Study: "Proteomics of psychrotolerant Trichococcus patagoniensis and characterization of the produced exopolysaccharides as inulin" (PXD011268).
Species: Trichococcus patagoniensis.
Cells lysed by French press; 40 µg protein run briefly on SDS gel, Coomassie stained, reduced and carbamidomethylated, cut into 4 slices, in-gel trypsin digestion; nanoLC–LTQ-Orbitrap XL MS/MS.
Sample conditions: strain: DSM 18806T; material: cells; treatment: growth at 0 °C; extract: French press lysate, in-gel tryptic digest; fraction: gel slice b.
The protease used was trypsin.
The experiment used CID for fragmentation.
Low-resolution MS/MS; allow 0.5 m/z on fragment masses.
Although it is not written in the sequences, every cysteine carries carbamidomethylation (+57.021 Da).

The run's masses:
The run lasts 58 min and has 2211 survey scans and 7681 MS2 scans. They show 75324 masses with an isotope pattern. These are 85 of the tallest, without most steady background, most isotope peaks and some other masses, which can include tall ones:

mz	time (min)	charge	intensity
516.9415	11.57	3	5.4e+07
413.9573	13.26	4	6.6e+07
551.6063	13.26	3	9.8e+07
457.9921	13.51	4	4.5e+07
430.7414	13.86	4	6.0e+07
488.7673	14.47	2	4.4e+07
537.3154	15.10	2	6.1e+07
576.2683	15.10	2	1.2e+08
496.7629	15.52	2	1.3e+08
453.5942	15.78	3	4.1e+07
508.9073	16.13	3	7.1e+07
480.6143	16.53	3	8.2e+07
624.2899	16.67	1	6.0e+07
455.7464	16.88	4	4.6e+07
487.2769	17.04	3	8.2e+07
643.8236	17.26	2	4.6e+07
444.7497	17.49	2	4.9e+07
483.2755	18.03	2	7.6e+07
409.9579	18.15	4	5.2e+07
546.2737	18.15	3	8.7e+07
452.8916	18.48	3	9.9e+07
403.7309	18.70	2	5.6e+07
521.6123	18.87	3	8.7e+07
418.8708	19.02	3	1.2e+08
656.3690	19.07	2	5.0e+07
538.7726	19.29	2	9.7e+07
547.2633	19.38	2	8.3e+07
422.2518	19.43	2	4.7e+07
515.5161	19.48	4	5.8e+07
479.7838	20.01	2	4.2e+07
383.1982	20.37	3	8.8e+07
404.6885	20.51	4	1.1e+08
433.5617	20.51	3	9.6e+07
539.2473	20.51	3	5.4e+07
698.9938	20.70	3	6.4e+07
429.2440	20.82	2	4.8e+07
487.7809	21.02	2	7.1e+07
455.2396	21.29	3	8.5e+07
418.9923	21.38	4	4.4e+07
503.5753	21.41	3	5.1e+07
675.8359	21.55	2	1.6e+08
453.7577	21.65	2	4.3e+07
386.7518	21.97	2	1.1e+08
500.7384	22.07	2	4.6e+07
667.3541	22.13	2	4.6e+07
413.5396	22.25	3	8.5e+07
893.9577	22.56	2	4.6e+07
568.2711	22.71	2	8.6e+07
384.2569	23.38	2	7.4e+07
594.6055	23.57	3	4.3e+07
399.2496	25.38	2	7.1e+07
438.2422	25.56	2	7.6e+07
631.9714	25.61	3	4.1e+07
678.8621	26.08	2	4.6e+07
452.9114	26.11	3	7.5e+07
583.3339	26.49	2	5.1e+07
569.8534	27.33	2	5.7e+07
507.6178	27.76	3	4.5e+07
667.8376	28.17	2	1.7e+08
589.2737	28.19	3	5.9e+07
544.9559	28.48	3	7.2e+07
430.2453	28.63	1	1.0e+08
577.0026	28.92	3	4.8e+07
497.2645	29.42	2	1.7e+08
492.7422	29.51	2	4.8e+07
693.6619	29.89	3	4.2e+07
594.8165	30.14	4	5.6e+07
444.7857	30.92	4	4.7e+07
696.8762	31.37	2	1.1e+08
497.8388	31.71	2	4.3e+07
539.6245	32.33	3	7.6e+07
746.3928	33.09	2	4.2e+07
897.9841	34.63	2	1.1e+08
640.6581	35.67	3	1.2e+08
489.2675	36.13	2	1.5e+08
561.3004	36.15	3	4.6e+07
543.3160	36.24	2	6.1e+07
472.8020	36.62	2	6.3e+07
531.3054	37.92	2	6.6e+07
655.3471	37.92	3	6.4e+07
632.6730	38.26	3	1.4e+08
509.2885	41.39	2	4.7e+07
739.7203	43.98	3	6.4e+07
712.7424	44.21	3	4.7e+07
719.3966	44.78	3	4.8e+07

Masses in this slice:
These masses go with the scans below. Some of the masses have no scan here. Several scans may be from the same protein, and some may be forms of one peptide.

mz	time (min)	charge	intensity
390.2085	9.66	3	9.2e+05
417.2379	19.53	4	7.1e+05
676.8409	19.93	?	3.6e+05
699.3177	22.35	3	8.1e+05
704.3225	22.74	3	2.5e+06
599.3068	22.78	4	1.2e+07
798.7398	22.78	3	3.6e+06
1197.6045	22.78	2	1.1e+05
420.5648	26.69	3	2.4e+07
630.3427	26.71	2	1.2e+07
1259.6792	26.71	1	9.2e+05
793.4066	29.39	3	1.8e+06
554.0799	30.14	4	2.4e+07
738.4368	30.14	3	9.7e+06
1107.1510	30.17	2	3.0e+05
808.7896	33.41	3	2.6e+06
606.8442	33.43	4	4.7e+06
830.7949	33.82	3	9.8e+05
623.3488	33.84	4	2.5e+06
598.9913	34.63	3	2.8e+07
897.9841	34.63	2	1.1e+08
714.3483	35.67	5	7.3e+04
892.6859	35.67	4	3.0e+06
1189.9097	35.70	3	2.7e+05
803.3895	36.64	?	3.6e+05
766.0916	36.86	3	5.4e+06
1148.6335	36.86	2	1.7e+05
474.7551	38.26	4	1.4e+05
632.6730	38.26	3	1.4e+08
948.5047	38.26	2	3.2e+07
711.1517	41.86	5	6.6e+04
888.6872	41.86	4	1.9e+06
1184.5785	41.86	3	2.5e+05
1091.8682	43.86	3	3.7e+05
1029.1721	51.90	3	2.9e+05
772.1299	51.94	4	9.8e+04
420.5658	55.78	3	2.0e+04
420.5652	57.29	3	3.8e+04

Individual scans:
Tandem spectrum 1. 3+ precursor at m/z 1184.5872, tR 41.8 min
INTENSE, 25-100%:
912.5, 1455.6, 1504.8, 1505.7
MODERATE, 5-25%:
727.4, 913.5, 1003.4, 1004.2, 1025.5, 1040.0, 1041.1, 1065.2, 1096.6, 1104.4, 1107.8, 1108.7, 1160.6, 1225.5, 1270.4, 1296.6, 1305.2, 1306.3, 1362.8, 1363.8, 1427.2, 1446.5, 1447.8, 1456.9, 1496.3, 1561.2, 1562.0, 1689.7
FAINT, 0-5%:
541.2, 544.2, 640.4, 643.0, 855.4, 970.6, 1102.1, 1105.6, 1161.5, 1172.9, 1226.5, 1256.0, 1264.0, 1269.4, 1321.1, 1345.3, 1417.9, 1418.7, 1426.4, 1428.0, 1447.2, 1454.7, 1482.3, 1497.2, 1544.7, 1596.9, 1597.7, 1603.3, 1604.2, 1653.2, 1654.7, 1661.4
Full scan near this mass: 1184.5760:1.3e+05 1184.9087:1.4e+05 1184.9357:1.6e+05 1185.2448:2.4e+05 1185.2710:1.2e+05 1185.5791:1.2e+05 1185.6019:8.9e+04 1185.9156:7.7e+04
Ion assignments: 541.2 = y5, 640.4 = y6, 727.4 = y7, 855.4 = y8, 912.5 = y9, 1025.5 = y10, 1096.6 = y11, 1296.6 = y13, 1040.0 = y20(2+), 1104.4 = y21(2+), 1160.6 = y22(2+), 1305.2 = y25(2+), 1362.8 = y26(2+), 1427.2 = y27(2+), 1455.6 = y28(2+), 1504.8 = y29(2+), 1561.2 = y30(2+), 1596.9 = y31(2+), 1065.2 = y31(3+), 1661.4 = y32(2+), 544.2 = b5, 1544.7 = b15, 1505.7 = b29(2+), 1603.3 = b31(2+), 1446.5 = y28-H2O(2+), 913.5 = y9+i
Candidate peptides:
1. TEEAIVGQDAFALKAYSNTDMAEAIGQSVGHTAR | almost certain

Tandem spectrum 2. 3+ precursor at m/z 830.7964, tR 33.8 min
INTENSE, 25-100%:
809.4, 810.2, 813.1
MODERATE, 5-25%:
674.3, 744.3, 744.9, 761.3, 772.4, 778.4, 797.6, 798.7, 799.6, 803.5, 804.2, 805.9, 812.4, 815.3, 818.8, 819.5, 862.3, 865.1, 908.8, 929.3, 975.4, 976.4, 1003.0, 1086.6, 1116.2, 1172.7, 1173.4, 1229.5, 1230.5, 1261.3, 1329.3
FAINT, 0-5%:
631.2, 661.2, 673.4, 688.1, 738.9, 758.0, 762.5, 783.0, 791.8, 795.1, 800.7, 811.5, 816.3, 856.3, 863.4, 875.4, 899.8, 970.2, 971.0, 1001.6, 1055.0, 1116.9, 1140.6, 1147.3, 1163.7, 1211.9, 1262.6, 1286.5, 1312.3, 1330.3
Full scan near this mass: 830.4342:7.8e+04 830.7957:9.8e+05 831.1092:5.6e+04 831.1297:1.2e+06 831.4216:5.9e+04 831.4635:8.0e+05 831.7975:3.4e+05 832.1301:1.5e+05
Ion assignments: 674.3 = y7, 761.3 = y8, 862.3 = y9, 975.4 = y10, 1261.3 = y13, 631.2 = y13(2+), 865.1 = y17(2+), 929.3 = y18(2+), 1003.0 = y19(2+), 1116.2 = y21(2+), 778.4 = y22(3+), 875.4 = b8, 1229.5 = b11, 1286.5 = b12, 1001.6 = b19(2+), 1172.7 = b23(2+), 762.5 = y8+i, 863.4 = y9+i, 976.4 = y10+i, 1230.5 = b11+i
Candidate peptides:
1. GTTNLM(+15.99)KIQLIGTKLTSGQGIGDK | almost certain

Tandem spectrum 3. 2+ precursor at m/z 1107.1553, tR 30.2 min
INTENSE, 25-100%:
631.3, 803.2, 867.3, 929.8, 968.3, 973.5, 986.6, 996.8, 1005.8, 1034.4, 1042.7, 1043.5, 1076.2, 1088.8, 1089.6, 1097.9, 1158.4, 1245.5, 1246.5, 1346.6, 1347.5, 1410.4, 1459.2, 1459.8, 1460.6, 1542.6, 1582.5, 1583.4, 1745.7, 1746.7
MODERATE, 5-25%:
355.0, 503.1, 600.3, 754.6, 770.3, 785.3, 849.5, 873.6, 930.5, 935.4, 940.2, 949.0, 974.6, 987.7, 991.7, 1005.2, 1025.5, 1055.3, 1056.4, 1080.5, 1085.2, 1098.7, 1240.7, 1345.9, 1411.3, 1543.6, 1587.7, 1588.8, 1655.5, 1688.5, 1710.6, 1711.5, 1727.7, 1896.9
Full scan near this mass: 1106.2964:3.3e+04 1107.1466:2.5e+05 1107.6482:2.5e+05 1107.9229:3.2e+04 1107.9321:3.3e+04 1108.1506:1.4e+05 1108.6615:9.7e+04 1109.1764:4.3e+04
Ion assignments: 503.1 = y5, 631.3 = y6, 803.2 = y8, 973.5 = y10, 1158.4 = y12, 1245.5 = y13, 1346.6 = y14, 1459.8 = y15, 1587.7 = y16, 1688.5 = y17, 1745.7 = y18, 873.6 = y18(2+), 929.8 = y19(2+), 986.6 = y20(2+), 355.0 = b3, 867.3 = b8, 968.3 = b9, 1055.3 = b10, 1240.7 = b12, 1410.4 = b14, 1582.5 = b16, 1710.6 = b17, 1896.9 = b19, 949.0 = b19(2+), 1727.7 = y18-H2O, 849.5 = b8-H2O, 785.3 = y8-H2O or y16-H2O(2+), 1097.9 = p-H2O(2+), 974.6 = y10+i, 1246.5 = y13+i, 1347.5 = y14+i, 1411.3 = b14+i, 1460.6 = y15+i, 1583.4 = b16+i, 1588.8 = y16+i, 1711.5 = b17+i, 1746.7 = y18+i
Candidate peptides:
1. IQLIGTKLTSGQGIGDKSVIGK | almost certain

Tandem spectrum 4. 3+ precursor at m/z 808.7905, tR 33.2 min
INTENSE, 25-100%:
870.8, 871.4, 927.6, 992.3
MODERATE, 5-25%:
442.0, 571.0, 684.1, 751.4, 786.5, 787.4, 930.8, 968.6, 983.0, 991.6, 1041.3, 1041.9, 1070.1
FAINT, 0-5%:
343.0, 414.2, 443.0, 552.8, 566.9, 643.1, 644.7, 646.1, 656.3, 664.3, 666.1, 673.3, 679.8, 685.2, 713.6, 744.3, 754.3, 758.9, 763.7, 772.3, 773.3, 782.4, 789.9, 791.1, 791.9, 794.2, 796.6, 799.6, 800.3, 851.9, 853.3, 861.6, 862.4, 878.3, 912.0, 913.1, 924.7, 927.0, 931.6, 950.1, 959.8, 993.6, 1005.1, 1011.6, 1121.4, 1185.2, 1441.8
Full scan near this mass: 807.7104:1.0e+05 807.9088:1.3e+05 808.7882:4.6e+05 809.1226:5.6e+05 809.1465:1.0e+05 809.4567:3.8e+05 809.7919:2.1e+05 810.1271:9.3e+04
Ion assignments: 870.8 = y15(2+), 927.6 = y16(2+), 992.3 = y17(2+), 1041.9 = y18(2+), 1070.1 = y19(2+), 751.4 = y20(3+), 789.9 = y21(3+), 442.0 = b5, 571.0 = b6, 684.1 = b7, 983.0 = y17-H2O(2+), 443.0 = b5+i, 685.2 = b7+i
Candidate peptides:
1. GDLGVEIPTEEVPIAQKM(+15.99)LIKK | highly likely

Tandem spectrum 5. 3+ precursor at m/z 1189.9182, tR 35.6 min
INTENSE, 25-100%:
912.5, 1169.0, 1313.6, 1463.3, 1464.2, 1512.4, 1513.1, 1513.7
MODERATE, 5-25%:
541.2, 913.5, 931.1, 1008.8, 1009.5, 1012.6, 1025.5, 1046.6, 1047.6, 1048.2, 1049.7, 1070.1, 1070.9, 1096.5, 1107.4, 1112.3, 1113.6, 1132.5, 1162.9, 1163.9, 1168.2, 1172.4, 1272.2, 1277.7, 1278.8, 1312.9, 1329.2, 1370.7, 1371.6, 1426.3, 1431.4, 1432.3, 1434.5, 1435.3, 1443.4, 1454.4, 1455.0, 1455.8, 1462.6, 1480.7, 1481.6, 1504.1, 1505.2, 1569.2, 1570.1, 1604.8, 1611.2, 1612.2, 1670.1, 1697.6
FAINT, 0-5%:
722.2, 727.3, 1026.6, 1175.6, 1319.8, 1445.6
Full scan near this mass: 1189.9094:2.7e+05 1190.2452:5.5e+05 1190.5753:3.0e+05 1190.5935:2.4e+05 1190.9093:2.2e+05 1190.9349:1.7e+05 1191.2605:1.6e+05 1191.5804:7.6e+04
Against scan 1, this peptide measures about 15.99 Da heavier. Recurring here: scan 1's y5, y7, y9, y10 and y11. Moved by the same mass, divided by the ion's charge: that scan's b31(2+) to 1611.2, y20(2+) to 1048.2, y21(2+) to 1112.3, y22(2+) to 1169.0, y25(2+) to 1313.6.
Ion assignments: 541.2 = y5, 727.3 = y7, 912.5 = y9, 1025.5 = y10, 1096.5 = y11, 931.1 = y18(2+), 1012.6 = y19(2+), 1048.2 = y20(2+), 1112.3 = y21(2+), 1169.0 = y22(2+), 1277.7 = y24(2+), 1313.6 = y25(2+), 1370.7 = y26(2+), 1463.3 = y28(2+), 1513.1 = y29(2+), 1569.2 = y30(2+), 1604.8 = y31(2+), 1113.6 = y32(3+), 1272.2 = b24(2+), 1611.2 = b31(2+), 1697.6 = b33(2+), 1454.4 = y28-H2O(2+), 1319.8 = b25-H2O(2+), 1455.8 = b28-H2O(2+) or b14-H2O, 1504.1 = y29-H2O(2+) or y29-NH3(2+), 913.5 = y9+i, 1026.6 = y10+i
Candidate peptides:
1. TEEAIVGQDAFALKAYSNTDM(+15.99)AEAIGQSVGHTAR | almost certain

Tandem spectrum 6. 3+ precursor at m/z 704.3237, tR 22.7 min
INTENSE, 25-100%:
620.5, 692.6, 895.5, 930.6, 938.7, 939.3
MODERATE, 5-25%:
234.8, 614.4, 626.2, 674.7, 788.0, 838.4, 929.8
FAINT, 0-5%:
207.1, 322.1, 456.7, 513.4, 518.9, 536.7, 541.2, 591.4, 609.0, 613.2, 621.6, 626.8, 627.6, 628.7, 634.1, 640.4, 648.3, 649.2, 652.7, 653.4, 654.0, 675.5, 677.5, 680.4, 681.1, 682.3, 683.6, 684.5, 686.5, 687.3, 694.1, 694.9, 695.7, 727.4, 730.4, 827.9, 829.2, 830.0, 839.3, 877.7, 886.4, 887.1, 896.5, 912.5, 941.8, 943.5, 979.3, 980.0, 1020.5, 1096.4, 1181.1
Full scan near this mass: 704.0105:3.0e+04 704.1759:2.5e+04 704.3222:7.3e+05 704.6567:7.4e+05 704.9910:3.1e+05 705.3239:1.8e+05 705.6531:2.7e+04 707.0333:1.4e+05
Ion assignments: 541.2 = y5, 912.5 = y9, 730.4 = y14(2+), 788.0 = y15(2+), 895.5 = y17(2+), 939.3 = y18(2+), 886.4 = b8, 628.7 = b12(2+), 692.6 = b13(2+), 929.8 = y18-H2O(2+), 207.1 = a2, 838.4 = y16(2+) or y8-NH3
Candidate peptides:
1. AYSNTDM(+31.99)AEAIGQSVGHTAR | highly likely

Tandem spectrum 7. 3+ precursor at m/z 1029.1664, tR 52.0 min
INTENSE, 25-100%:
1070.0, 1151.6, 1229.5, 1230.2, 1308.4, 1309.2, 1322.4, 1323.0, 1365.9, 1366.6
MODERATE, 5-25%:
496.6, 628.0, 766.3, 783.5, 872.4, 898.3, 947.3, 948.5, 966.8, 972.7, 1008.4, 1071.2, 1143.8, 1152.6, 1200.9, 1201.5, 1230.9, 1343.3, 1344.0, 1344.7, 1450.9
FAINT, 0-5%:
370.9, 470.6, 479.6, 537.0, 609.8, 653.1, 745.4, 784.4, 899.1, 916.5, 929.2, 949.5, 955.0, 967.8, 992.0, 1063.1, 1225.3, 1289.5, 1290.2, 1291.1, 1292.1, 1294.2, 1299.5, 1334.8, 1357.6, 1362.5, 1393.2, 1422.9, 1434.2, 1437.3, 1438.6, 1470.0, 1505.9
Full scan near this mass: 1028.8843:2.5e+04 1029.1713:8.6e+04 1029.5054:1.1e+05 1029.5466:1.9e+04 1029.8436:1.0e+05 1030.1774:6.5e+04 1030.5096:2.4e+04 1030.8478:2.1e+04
Ion assignments: 783.5 = y14(2+), 898.3 = y16(2+), 1070.0 = y19(2+), 1151.6 = y20(2+), 1201.5 = y21(2+), 1229.5 = y22(2+), 1323.0 = y23(2+), 1365.9 = y24(2+), 1422.9 = y25(2+)
Candidate peptides:
1. GLALSWGVYPFVTEKPDSTDEMMELAAK | highly likely

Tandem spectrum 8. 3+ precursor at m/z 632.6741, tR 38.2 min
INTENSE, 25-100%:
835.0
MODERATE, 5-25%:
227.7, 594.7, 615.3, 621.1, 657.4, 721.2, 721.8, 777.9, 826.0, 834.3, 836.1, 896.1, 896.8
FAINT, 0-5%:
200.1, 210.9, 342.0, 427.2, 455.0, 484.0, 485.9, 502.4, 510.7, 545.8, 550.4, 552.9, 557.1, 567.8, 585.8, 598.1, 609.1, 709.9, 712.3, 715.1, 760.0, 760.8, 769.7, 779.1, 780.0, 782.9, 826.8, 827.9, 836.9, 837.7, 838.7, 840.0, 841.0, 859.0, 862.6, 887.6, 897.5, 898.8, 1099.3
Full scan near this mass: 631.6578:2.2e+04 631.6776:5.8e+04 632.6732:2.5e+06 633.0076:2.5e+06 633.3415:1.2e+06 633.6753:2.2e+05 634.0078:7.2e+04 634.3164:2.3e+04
Ion assignments: 1099.3 = y11, 550.4 = y11(2+), 657.4 = y13(2+), 721.2 = y14(2+), 777.9 = y15(2+), 835.0 = y16(2+), 594.7 = y17(3+), 342.0 = b3, 455.0 = b4, 896.1 = b8, 712.3 = y14-H2O(2+), 200.1 = a2, 826.0 = b16(2+) or y16-H2O(2+)
Candidate peptides:
1. NLNIQTIVAATESGHTAR | highly likely

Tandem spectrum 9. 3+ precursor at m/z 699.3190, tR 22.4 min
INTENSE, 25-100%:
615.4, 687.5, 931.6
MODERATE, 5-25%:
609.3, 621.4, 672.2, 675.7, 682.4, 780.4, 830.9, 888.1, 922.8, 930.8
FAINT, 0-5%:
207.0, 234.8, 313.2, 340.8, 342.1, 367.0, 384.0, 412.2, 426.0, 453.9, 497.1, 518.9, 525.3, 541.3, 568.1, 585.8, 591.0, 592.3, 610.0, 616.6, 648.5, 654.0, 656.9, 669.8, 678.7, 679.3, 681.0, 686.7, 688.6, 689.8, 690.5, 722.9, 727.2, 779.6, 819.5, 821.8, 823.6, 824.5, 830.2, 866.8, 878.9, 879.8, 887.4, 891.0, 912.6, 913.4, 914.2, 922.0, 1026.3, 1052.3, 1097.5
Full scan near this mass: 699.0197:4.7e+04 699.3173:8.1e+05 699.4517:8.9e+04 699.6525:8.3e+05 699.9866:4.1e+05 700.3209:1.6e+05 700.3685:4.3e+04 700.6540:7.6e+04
Compared with scan 6, the neutral mass is about 15.01 Da lighter. Shifted by that mass, divided by the ion's charge: scan 6's y14(2+) to 722.9, y15(2+) to 780.4, y17(2+) to 888.1, y18(2+) to 931.6.
Ion assignments: 913.4 = y9, 722.9 = y14(2+), 780.4 = y15(2+), 830.9 = y16(2+), 888.1 = y17(2+), 931.6 = y18(2+), 675.7 = y19(3+), 878.9 = y17-H2O(2+), 615.4 = y18-H2O(3+), 922.8 = y18-H2O(2+) or y18-NH3(2+), 914.2 = y9+i
Candidate peptides:
1. AYSNTDM(+15.99)AEAIGQ(+0.98)SVGHTAR | highly likely

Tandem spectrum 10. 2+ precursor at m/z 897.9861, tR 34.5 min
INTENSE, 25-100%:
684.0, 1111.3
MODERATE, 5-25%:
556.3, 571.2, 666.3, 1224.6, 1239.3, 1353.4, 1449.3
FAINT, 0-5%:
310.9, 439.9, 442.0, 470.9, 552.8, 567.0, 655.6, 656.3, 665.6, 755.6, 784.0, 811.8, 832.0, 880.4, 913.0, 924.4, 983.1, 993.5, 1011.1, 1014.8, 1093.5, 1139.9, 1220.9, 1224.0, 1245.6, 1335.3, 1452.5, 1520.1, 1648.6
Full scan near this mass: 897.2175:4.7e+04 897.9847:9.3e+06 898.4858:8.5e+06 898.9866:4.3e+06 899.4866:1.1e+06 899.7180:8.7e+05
Ion assignments: 784.0 = y7, 913.0 = y8, 1111.3 = y10, 1224.6 = y11, 1353.4 = y12, 811.8 = y15(2+), 571.2 = b6, 684.0 = b7, 1011.1 = b10, 1239.3 = b12, 1449.3 = b14, 1648.6 = b16, 1335.3 = y12-H2O, 552.8 = b6-H2O, 666.3 = b7-H2O, 556.3 = y10(2+) or y5
Candidate peptides:
1. GDLGVEIPTEEVPIAQK | almost certain

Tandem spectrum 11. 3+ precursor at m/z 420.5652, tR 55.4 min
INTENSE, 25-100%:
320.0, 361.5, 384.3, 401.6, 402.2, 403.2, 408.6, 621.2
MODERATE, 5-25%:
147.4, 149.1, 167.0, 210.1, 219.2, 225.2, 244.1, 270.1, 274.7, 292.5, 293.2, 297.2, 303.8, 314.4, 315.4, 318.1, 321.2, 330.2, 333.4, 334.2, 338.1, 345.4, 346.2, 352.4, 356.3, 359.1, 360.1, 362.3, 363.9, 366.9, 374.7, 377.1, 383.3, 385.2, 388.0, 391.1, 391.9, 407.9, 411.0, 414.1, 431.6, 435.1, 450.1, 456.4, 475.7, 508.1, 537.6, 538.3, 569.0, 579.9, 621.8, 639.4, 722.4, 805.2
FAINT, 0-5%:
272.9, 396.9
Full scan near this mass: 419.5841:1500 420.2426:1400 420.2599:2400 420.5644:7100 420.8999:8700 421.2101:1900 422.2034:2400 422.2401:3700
Ion assignments: 391.1 = y3, 538.3 = y4, 639.4 = y5, 225.2 = b2, 338.1 = b3, 219.2 = b4(2+), 508.1 = b5, 722.4 = b7, 361.5 = b7(2+)
Candidate peptides:
1. SHIVAITFSER | almost certain

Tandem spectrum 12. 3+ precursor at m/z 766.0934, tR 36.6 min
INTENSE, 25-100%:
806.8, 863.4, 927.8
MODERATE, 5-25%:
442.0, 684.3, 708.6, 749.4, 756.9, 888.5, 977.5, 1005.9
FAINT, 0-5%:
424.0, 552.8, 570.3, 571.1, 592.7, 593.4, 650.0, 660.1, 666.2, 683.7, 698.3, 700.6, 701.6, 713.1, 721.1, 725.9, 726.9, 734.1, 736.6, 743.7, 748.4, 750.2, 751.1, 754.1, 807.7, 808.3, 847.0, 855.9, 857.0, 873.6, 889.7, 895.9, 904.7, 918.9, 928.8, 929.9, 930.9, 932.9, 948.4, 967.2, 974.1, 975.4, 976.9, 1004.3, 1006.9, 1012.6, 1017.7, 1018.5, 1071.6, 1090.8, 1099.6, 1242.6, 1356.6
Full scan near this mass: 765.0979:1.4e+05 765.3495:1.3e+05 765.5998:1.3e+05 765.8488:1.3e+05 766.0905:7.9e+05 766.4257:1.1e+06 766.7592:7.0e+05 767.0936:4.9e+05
Against scan 4, the neutral mass is about 128.09 Da lighter. The peaks in common include scan 4's b5, b6 and b7. Shifted by that mass, divided by the ion's charge: scan 4's y15(2+) to 806.8 (y14(2+) here), y16(2+) to 863.4 (y15(2+) here), y17(2+) to 927.8 (y16(2+) here), y18(2+) to 977.5 (y17(2+) here), y19(2+) to 1005.9 (y18(2+) here).
Ion assignments: 806.8 = y14(2+), 863.4 = y15(2+), 927.8 = y16(2+), 977.5 = y17(2+), 1005.9 = y18(2+), 442.0 = b5, 571.1 = b6, 684.3 = b7, 749.4 = y13-H2O(2+), 918.9 = y16-H2O(2+)
Candidate peptides:
1. GDLGVEIPTEEVPIAQKM(+15.99)LIK | highly likely

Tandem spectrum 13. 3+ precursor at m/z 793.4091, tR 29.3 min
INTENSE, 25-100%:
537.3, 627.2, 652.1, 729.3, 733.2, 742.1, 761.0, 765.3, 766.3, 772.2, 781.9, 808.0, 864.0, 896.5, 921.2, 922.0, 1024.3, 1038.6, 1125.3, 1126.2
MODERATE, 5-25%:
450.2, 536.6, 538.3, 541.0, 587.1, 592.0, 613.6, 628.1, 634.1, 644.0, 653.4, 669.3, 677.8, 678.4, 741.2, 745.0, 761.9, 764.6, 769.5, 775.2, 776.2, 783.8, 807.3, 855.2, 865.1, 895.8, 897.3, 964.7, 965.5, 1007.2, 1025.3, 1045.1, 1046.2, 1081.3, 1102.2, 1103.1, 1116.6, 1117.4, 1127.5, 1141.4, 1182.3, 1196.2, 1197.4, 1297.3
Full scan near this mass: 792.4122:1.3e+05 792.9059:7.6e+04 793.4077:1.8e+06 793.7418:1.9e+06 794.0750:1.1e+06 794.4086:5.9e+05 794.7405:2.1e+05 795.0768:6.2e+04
Ion assignments: 450.2 = y3, 537.3 = y4, 652.1 = y5, 765.3 = y6, 1024.3 = y8, 1125.3 = y9, 1196.2 = y10, 1297.3 = y11, 587.1 = b5, 644.0 = b6, 772.2 = b7, 1182.3 = b11, 592.0 = b11(2+), 677.8 = b13(2+), 742.1 = b14(2+), 807.3 = b15(2+), 864.0 = b16(2+), 921.2 = b17(2+), 964.7 = b18(2+), 1038.6 = b19(2+), 634.1 = y5-H2O, 1007.2 = y8-NH3, 627.2 = b12(2+) or b6-NH3, 896.5 = y16(2+) or y7, 538.3 = y4+i, 1025.3 = y8+i, 1197.4 = y10+i
Candidate peptides:
1. KCNALGKPVITATQMLDSM(+15.99)QR | almost certain

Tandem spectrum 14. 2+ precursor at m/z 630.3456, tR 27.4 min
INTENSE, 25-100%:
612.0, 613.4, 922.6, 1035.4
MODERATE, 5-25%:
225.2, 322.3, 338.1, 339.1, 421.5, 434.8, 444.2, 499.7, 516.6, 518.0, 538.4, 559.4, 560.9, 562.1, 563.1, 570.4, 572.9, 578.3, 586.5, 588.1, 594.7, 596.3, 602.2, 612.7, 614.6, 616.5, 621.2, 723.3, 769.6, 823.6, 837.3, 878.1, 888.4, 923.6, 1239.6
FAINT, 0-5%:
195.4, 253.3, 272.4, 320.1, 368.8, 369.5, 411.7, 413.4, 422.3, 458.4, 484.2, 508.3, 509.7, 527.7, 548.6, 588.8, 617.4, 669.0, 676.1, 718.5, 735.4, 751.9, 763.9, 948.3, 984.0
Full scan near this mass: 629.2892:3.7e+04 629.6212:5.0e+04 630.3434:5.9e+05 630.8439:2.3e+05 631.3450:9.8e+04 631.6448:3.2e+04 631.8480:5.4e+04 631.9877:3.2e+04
The same neutral mass as scan 11, in a different charge state, but 28 min earlier. Shared peaks include that scan's b2, b3, b5 and y4.
Ion assignments: 538.4 = y4, 823.6 = y7, 922.6 = y8, 1035.4 = y9, 225.2 = b2, 338.1 = b3, 508.3 = b5, 735.4 = y6-NH3, 923.6 = y8+i
Candidate peptides:
1. SHIVAITFSER | almost certain

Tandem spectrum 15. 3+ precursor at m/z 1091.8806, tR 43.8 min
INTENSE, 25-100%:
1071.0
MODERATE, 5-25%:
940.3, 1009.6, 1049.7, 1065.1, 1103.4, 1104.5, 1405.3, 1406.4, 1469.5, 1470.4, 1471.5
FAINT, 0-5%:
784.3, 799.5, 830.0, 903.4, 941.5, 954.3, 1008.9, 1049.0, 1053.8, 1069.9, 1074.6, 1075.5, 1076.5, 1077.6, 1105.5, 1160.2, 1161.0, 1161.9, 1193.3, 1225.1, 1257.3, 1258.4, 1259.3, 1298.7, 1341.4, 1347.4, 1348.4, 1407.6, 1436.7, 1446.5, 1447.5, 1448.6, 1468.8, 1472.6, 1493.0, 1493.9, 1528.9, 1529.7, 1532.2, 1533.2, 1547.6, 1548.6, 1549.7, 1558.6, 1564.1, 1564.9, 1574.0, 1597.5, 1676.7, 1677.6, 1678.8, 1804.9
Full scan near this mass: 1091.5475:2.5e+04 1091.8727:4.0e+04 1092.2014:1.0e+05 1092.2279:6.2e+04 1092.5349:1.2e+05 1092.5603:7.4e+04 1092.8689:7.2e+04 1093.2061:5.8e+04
Ion assignments: 954.3 = y8, 1257.3 = y11, 1469.5 = y13, 799.5 = y14(2+), 940.3 = b9, 1103.4 = b10, 1347.4 = b12, 1446.5 = b13, 1676.7 = b15, 1008.9 = b18(2+), 1436.7 = b25(2+), 1104.5 = b10+i, 1258.4 = y11+i, 1348.4 = b12+i, 1447.5 = b13+i, 1470.4 = y13+i, 1677.6 = b15+i
Candidate peptides:
1. RGLALSWGVYPFVTEKPDSTDEM(+15.99)M(+15.99)ELAAK | almost certain

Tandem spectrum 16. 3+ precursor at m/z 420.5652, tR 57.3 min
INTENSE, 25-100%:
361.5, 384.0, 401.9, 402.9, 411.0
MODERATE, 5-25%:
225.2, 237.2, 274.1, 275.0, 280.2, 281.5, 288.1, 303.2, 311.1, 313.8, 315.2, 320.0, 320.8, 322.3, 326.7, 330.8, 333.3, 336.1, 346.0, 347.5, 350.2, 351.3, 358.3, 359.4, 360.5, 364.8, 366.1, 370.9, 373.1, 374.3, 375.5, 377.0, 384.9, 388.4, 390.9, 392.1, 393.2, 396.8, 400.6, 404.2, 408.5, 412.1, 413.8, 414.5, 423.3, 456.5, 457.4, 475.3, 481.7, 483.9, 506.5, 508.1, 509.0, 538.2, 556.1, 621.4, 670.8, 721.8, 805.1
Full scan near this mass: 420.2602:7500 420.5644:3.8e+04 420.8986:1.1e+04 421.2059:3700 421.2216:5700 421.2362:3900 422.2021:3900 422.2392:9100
Same precursor as scan 11, but 2 min later. The peaks in common include that scan's b2, b5, b7(2+) and y4.
Ion assignments: 538.2 = y4, 377.0 = y6(2+), 225.2 = b2, 508.1 = b5, 621.4 = b6, 361.5 = b7(2+), 311.1 = b6(2+) or y5-H2O(2+)
Candidate peptides:
1. SHIVAITFSER | almost certain

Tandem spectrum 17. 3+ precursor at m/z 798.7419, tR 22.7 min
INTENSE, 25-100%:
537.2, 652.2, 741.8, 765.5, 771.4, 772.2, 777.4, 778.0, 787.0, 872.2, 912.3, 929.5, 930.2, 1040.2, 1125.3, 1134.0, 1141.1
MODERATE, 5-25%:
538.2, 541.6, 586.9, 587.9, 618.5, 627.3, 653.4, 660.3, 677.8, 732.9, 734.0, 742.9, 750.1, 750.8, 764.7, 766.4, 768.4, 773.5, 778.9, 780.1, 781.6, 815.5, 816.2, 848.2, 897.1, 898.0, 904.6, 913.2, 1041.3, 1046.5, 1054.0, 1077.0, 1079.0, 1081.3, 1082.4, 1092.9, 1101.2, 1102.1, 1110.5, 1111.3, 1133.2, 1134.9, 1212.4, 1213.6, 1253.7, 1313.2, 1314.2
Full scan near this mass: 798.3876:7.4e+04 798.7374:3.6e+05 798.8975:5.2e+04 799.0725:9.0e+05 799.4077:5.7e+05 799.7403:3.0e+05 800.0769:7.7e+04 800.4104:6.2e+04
Relative to scan 13, the neutral mass is about 16.00 Da heavier. The peaks in common include scan 13's b7, b13(2+), b14(2+), y4, y5 and y6. Shifted by that mass, divided by the ion's charge: scan 13's b15(2+) to 815.5, b16(2+) to 872.2, b17(2+) to 929.5, b19(2+) to 1046.5, y8 to 1040.2.
Ion assignments: 537.2 = y4, 652.2 = y5, 765.5 = y6, 912.3 = y7, 1040.2 = y8, 1141.1 = y9, 1212.4 = y10, 1313.2 = y11, 904.6 = y16(2+), 1134.0 = y20(2+), 772.2 = b7, 1081.3 = b10, 1253.7 = b12, 627.3 = b12(2+), 677.8 = b13(2+), 741.8 = b14(2+), 815.5 = b15(2+), 872.2 = b16(2+), 929.5 = b17(2+), 1046.5 = b19(2+), 1110.5 = b20(2+), 732.9 = b14-H2O(2+), 538.2 = y4+i, 766.4 = y6+i, 913.2 = y7+i, 1041.3 = y8+i, 1314.2 = y11+i
Candidate peptides:
1. KCNALGKPVITATQM(+15.99)LDSM(+15.99)QR | almost certain

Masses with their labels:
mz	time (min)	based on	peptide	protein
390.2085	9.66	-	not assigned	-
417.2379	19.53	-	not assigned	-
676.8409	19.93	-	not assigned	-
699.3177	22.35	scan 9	AYSNTDM(+15.99)AEAIGQ(+0.98)SVGHTAR	Pyruvate kinase (A0A2T5ILI6)
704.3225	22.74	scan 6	AYSNTDM(+31.99)AEAIGQSVGHTAR	Pyruvate kinase (A0A2T5ILI6)
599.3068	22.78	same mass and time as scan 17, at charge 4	KCNALGKPVITATQM(+15.99)LDSM(+15.99)QR	Pyruvate kinase (A0A2T5ILI6)
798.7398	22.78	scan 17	KCNALGKPVITATQM(+15.99)LDSM(+15.99)QR	Pyruvate kinase (A0A2T5ILI6)
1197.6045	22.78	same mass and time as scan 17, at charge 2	KCNALGKPVITATQM(+15.99)LDSM(+15.99)QR	Pyruvate kinase (A0A2T5ILI6)
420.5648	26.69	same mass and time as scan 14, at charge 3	SHIVAITFSER	Pyruvate kinase (A0A2T5ILI6)
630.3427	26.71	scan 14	SHIVAITFSER	Pyruvate kinase (A0A2T5ILI6)
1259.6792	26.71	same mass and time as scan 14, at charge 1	SHIVAITFSER	Pyruvate kinase (A0A2T5ILI6)
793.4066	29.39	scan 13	KCNALGKPVITATQMLDSM(+15.99)QR	Pyruvate kinase (A0A2T5ILI6)
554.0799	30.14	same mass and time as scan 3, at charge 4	IQLIGTKLTSGQGIGDKSVIGK	Pyruvate kinase (A0A2T5ILI6)
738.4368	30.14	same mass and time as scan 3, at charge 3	IQLIGTKLTSGQGIGDKSVIGK	Pyruvate kinase (A0A2T5ILI6)
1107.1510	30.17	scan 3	IQLIGTKLTSGQGIGDKSVIGK	Pyruvate kinase (A0A2T5ILI6)
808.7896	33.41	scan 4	GDLGVEIPTEEVPIAQKM(+15.99)LIKK	Pyruvate kinase (A0A2T5ILI6)
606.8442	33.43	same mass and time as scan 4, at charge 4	GDLGVEIPTEEVPIAQKM(+15.99)LIKK	Pyruvate kinase (A0A2T5ILI6)
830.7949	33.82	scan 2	GTTNLM(+15.99)KIQLIGTKLTSGQGIGDK	Pyruvate kinase (A0A2T5ILI6)
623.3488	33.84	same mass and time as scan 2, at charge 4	GTTNLM(+15.99)KIQLIGTKLTSGQGIGDK	Pyruvate kinase (A0A2T5ILI6)
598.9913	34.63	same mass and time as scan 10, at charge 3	GDLGVEIPTEEVPIAQK	Pyruvate kinase (A0A2T5ILI6)
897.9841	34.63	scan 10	GDLGVEIPTEEVPIAQK	Pyruvate kinase (A0A2T5ILI6)
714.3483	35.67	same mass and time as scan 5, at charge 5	TEEAIVGQDAFALKAYSNTDM(+15.99)AEAIGQSVGHTAR	Pyruvate kinase (A0A2T5ILI6)
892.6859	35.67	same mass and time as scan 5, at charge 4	TEEAIVGQDAFALKAYSNTDM(+15.99)AEAIGQSVGHTAR	Pyruvate kinase (A0A2T5ILI6)
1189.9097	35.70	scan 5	TEEAIVGQDAFALKAYSNTDM(+15.99)AEAIGQSVGHTAR	Pyruvate kinase (A0A2T5ILI6)
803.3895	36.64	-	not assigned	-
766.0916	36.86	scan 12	GDLGVEIPTEEVPIAQKM(+15.99)LIK	Pyruvate kinase (A0A2T5ILI6)
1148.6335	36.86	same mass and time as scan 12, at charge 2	GDLGVEIPTEEVPIAQKM(+15.99)LIK	Pyruvate kinase (A0A2T5ILI6)
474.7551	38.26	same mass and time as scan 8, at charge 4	NLNIQTIVAATESGHTAR	Pyruvate kinase (A0A2T5ILI6)
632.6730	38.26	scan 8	NLNIQTIVAATESGHTAR	Pyruvate kinase (A0A2T5ILI6)
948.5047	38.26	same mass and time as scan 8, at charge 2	NLNIQTIVAATESGHTAR	Pyruvate kinase (A0A2T5ILI6)
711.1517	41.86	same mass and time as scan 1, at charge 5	TEEAIVGQDAFALKAYSNTDMAEAIGQSVGHTAR	Pyruvate kinase (A0A2T5ILI6)
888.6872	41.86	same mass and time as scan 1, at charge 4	TEEAIVGQDAFALKAYSNTDMAEAIGQSVGHTAR	Pyruvate kinase (A0A2T5ILI6)
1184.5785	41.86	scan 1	TEEAIVGQDAFALKAYSNTDMAEAIGQSVGHTAR	Pyruvate kinase (A0A2T5ILI6)
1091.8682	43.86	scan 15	RGLALSWGVYPFVTEKPDSTDEM(+15.99)M(+15.99)ELAAK	Pyruvate kinase (A0A2T5ILI6)
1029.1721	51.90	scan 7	GLALSWGVYPFVTEKPDSTDEMMELAAK	Pyruvate kinase (A0A2T5ILI6)
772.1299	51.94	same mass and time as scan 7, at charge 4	GLALSWGVYPFVTEKPDSTDEMMELAAK	Pyruvate kinase (A0A2T5ILI6)
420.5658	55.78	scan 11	SHIVAITFSER	Pyruvate kinase (A0A2T5ILI6)
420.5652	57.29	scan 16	SHIVAITFSER	Pyruvate kinase (A0A2T5ILI6)

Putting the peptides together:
- Scans 1, 2, 3, 4, 5, 6, 7, 8, 9, 10, 11, 12, 13, 14, 15, 16 and 17: 12 peptides of Pyruvate kinase (C8U37_10753, A0A2T5ILI6). These scans cover residues 245-286, 335-386, 395-405, 408-436 and 462-490 of its 585 residues.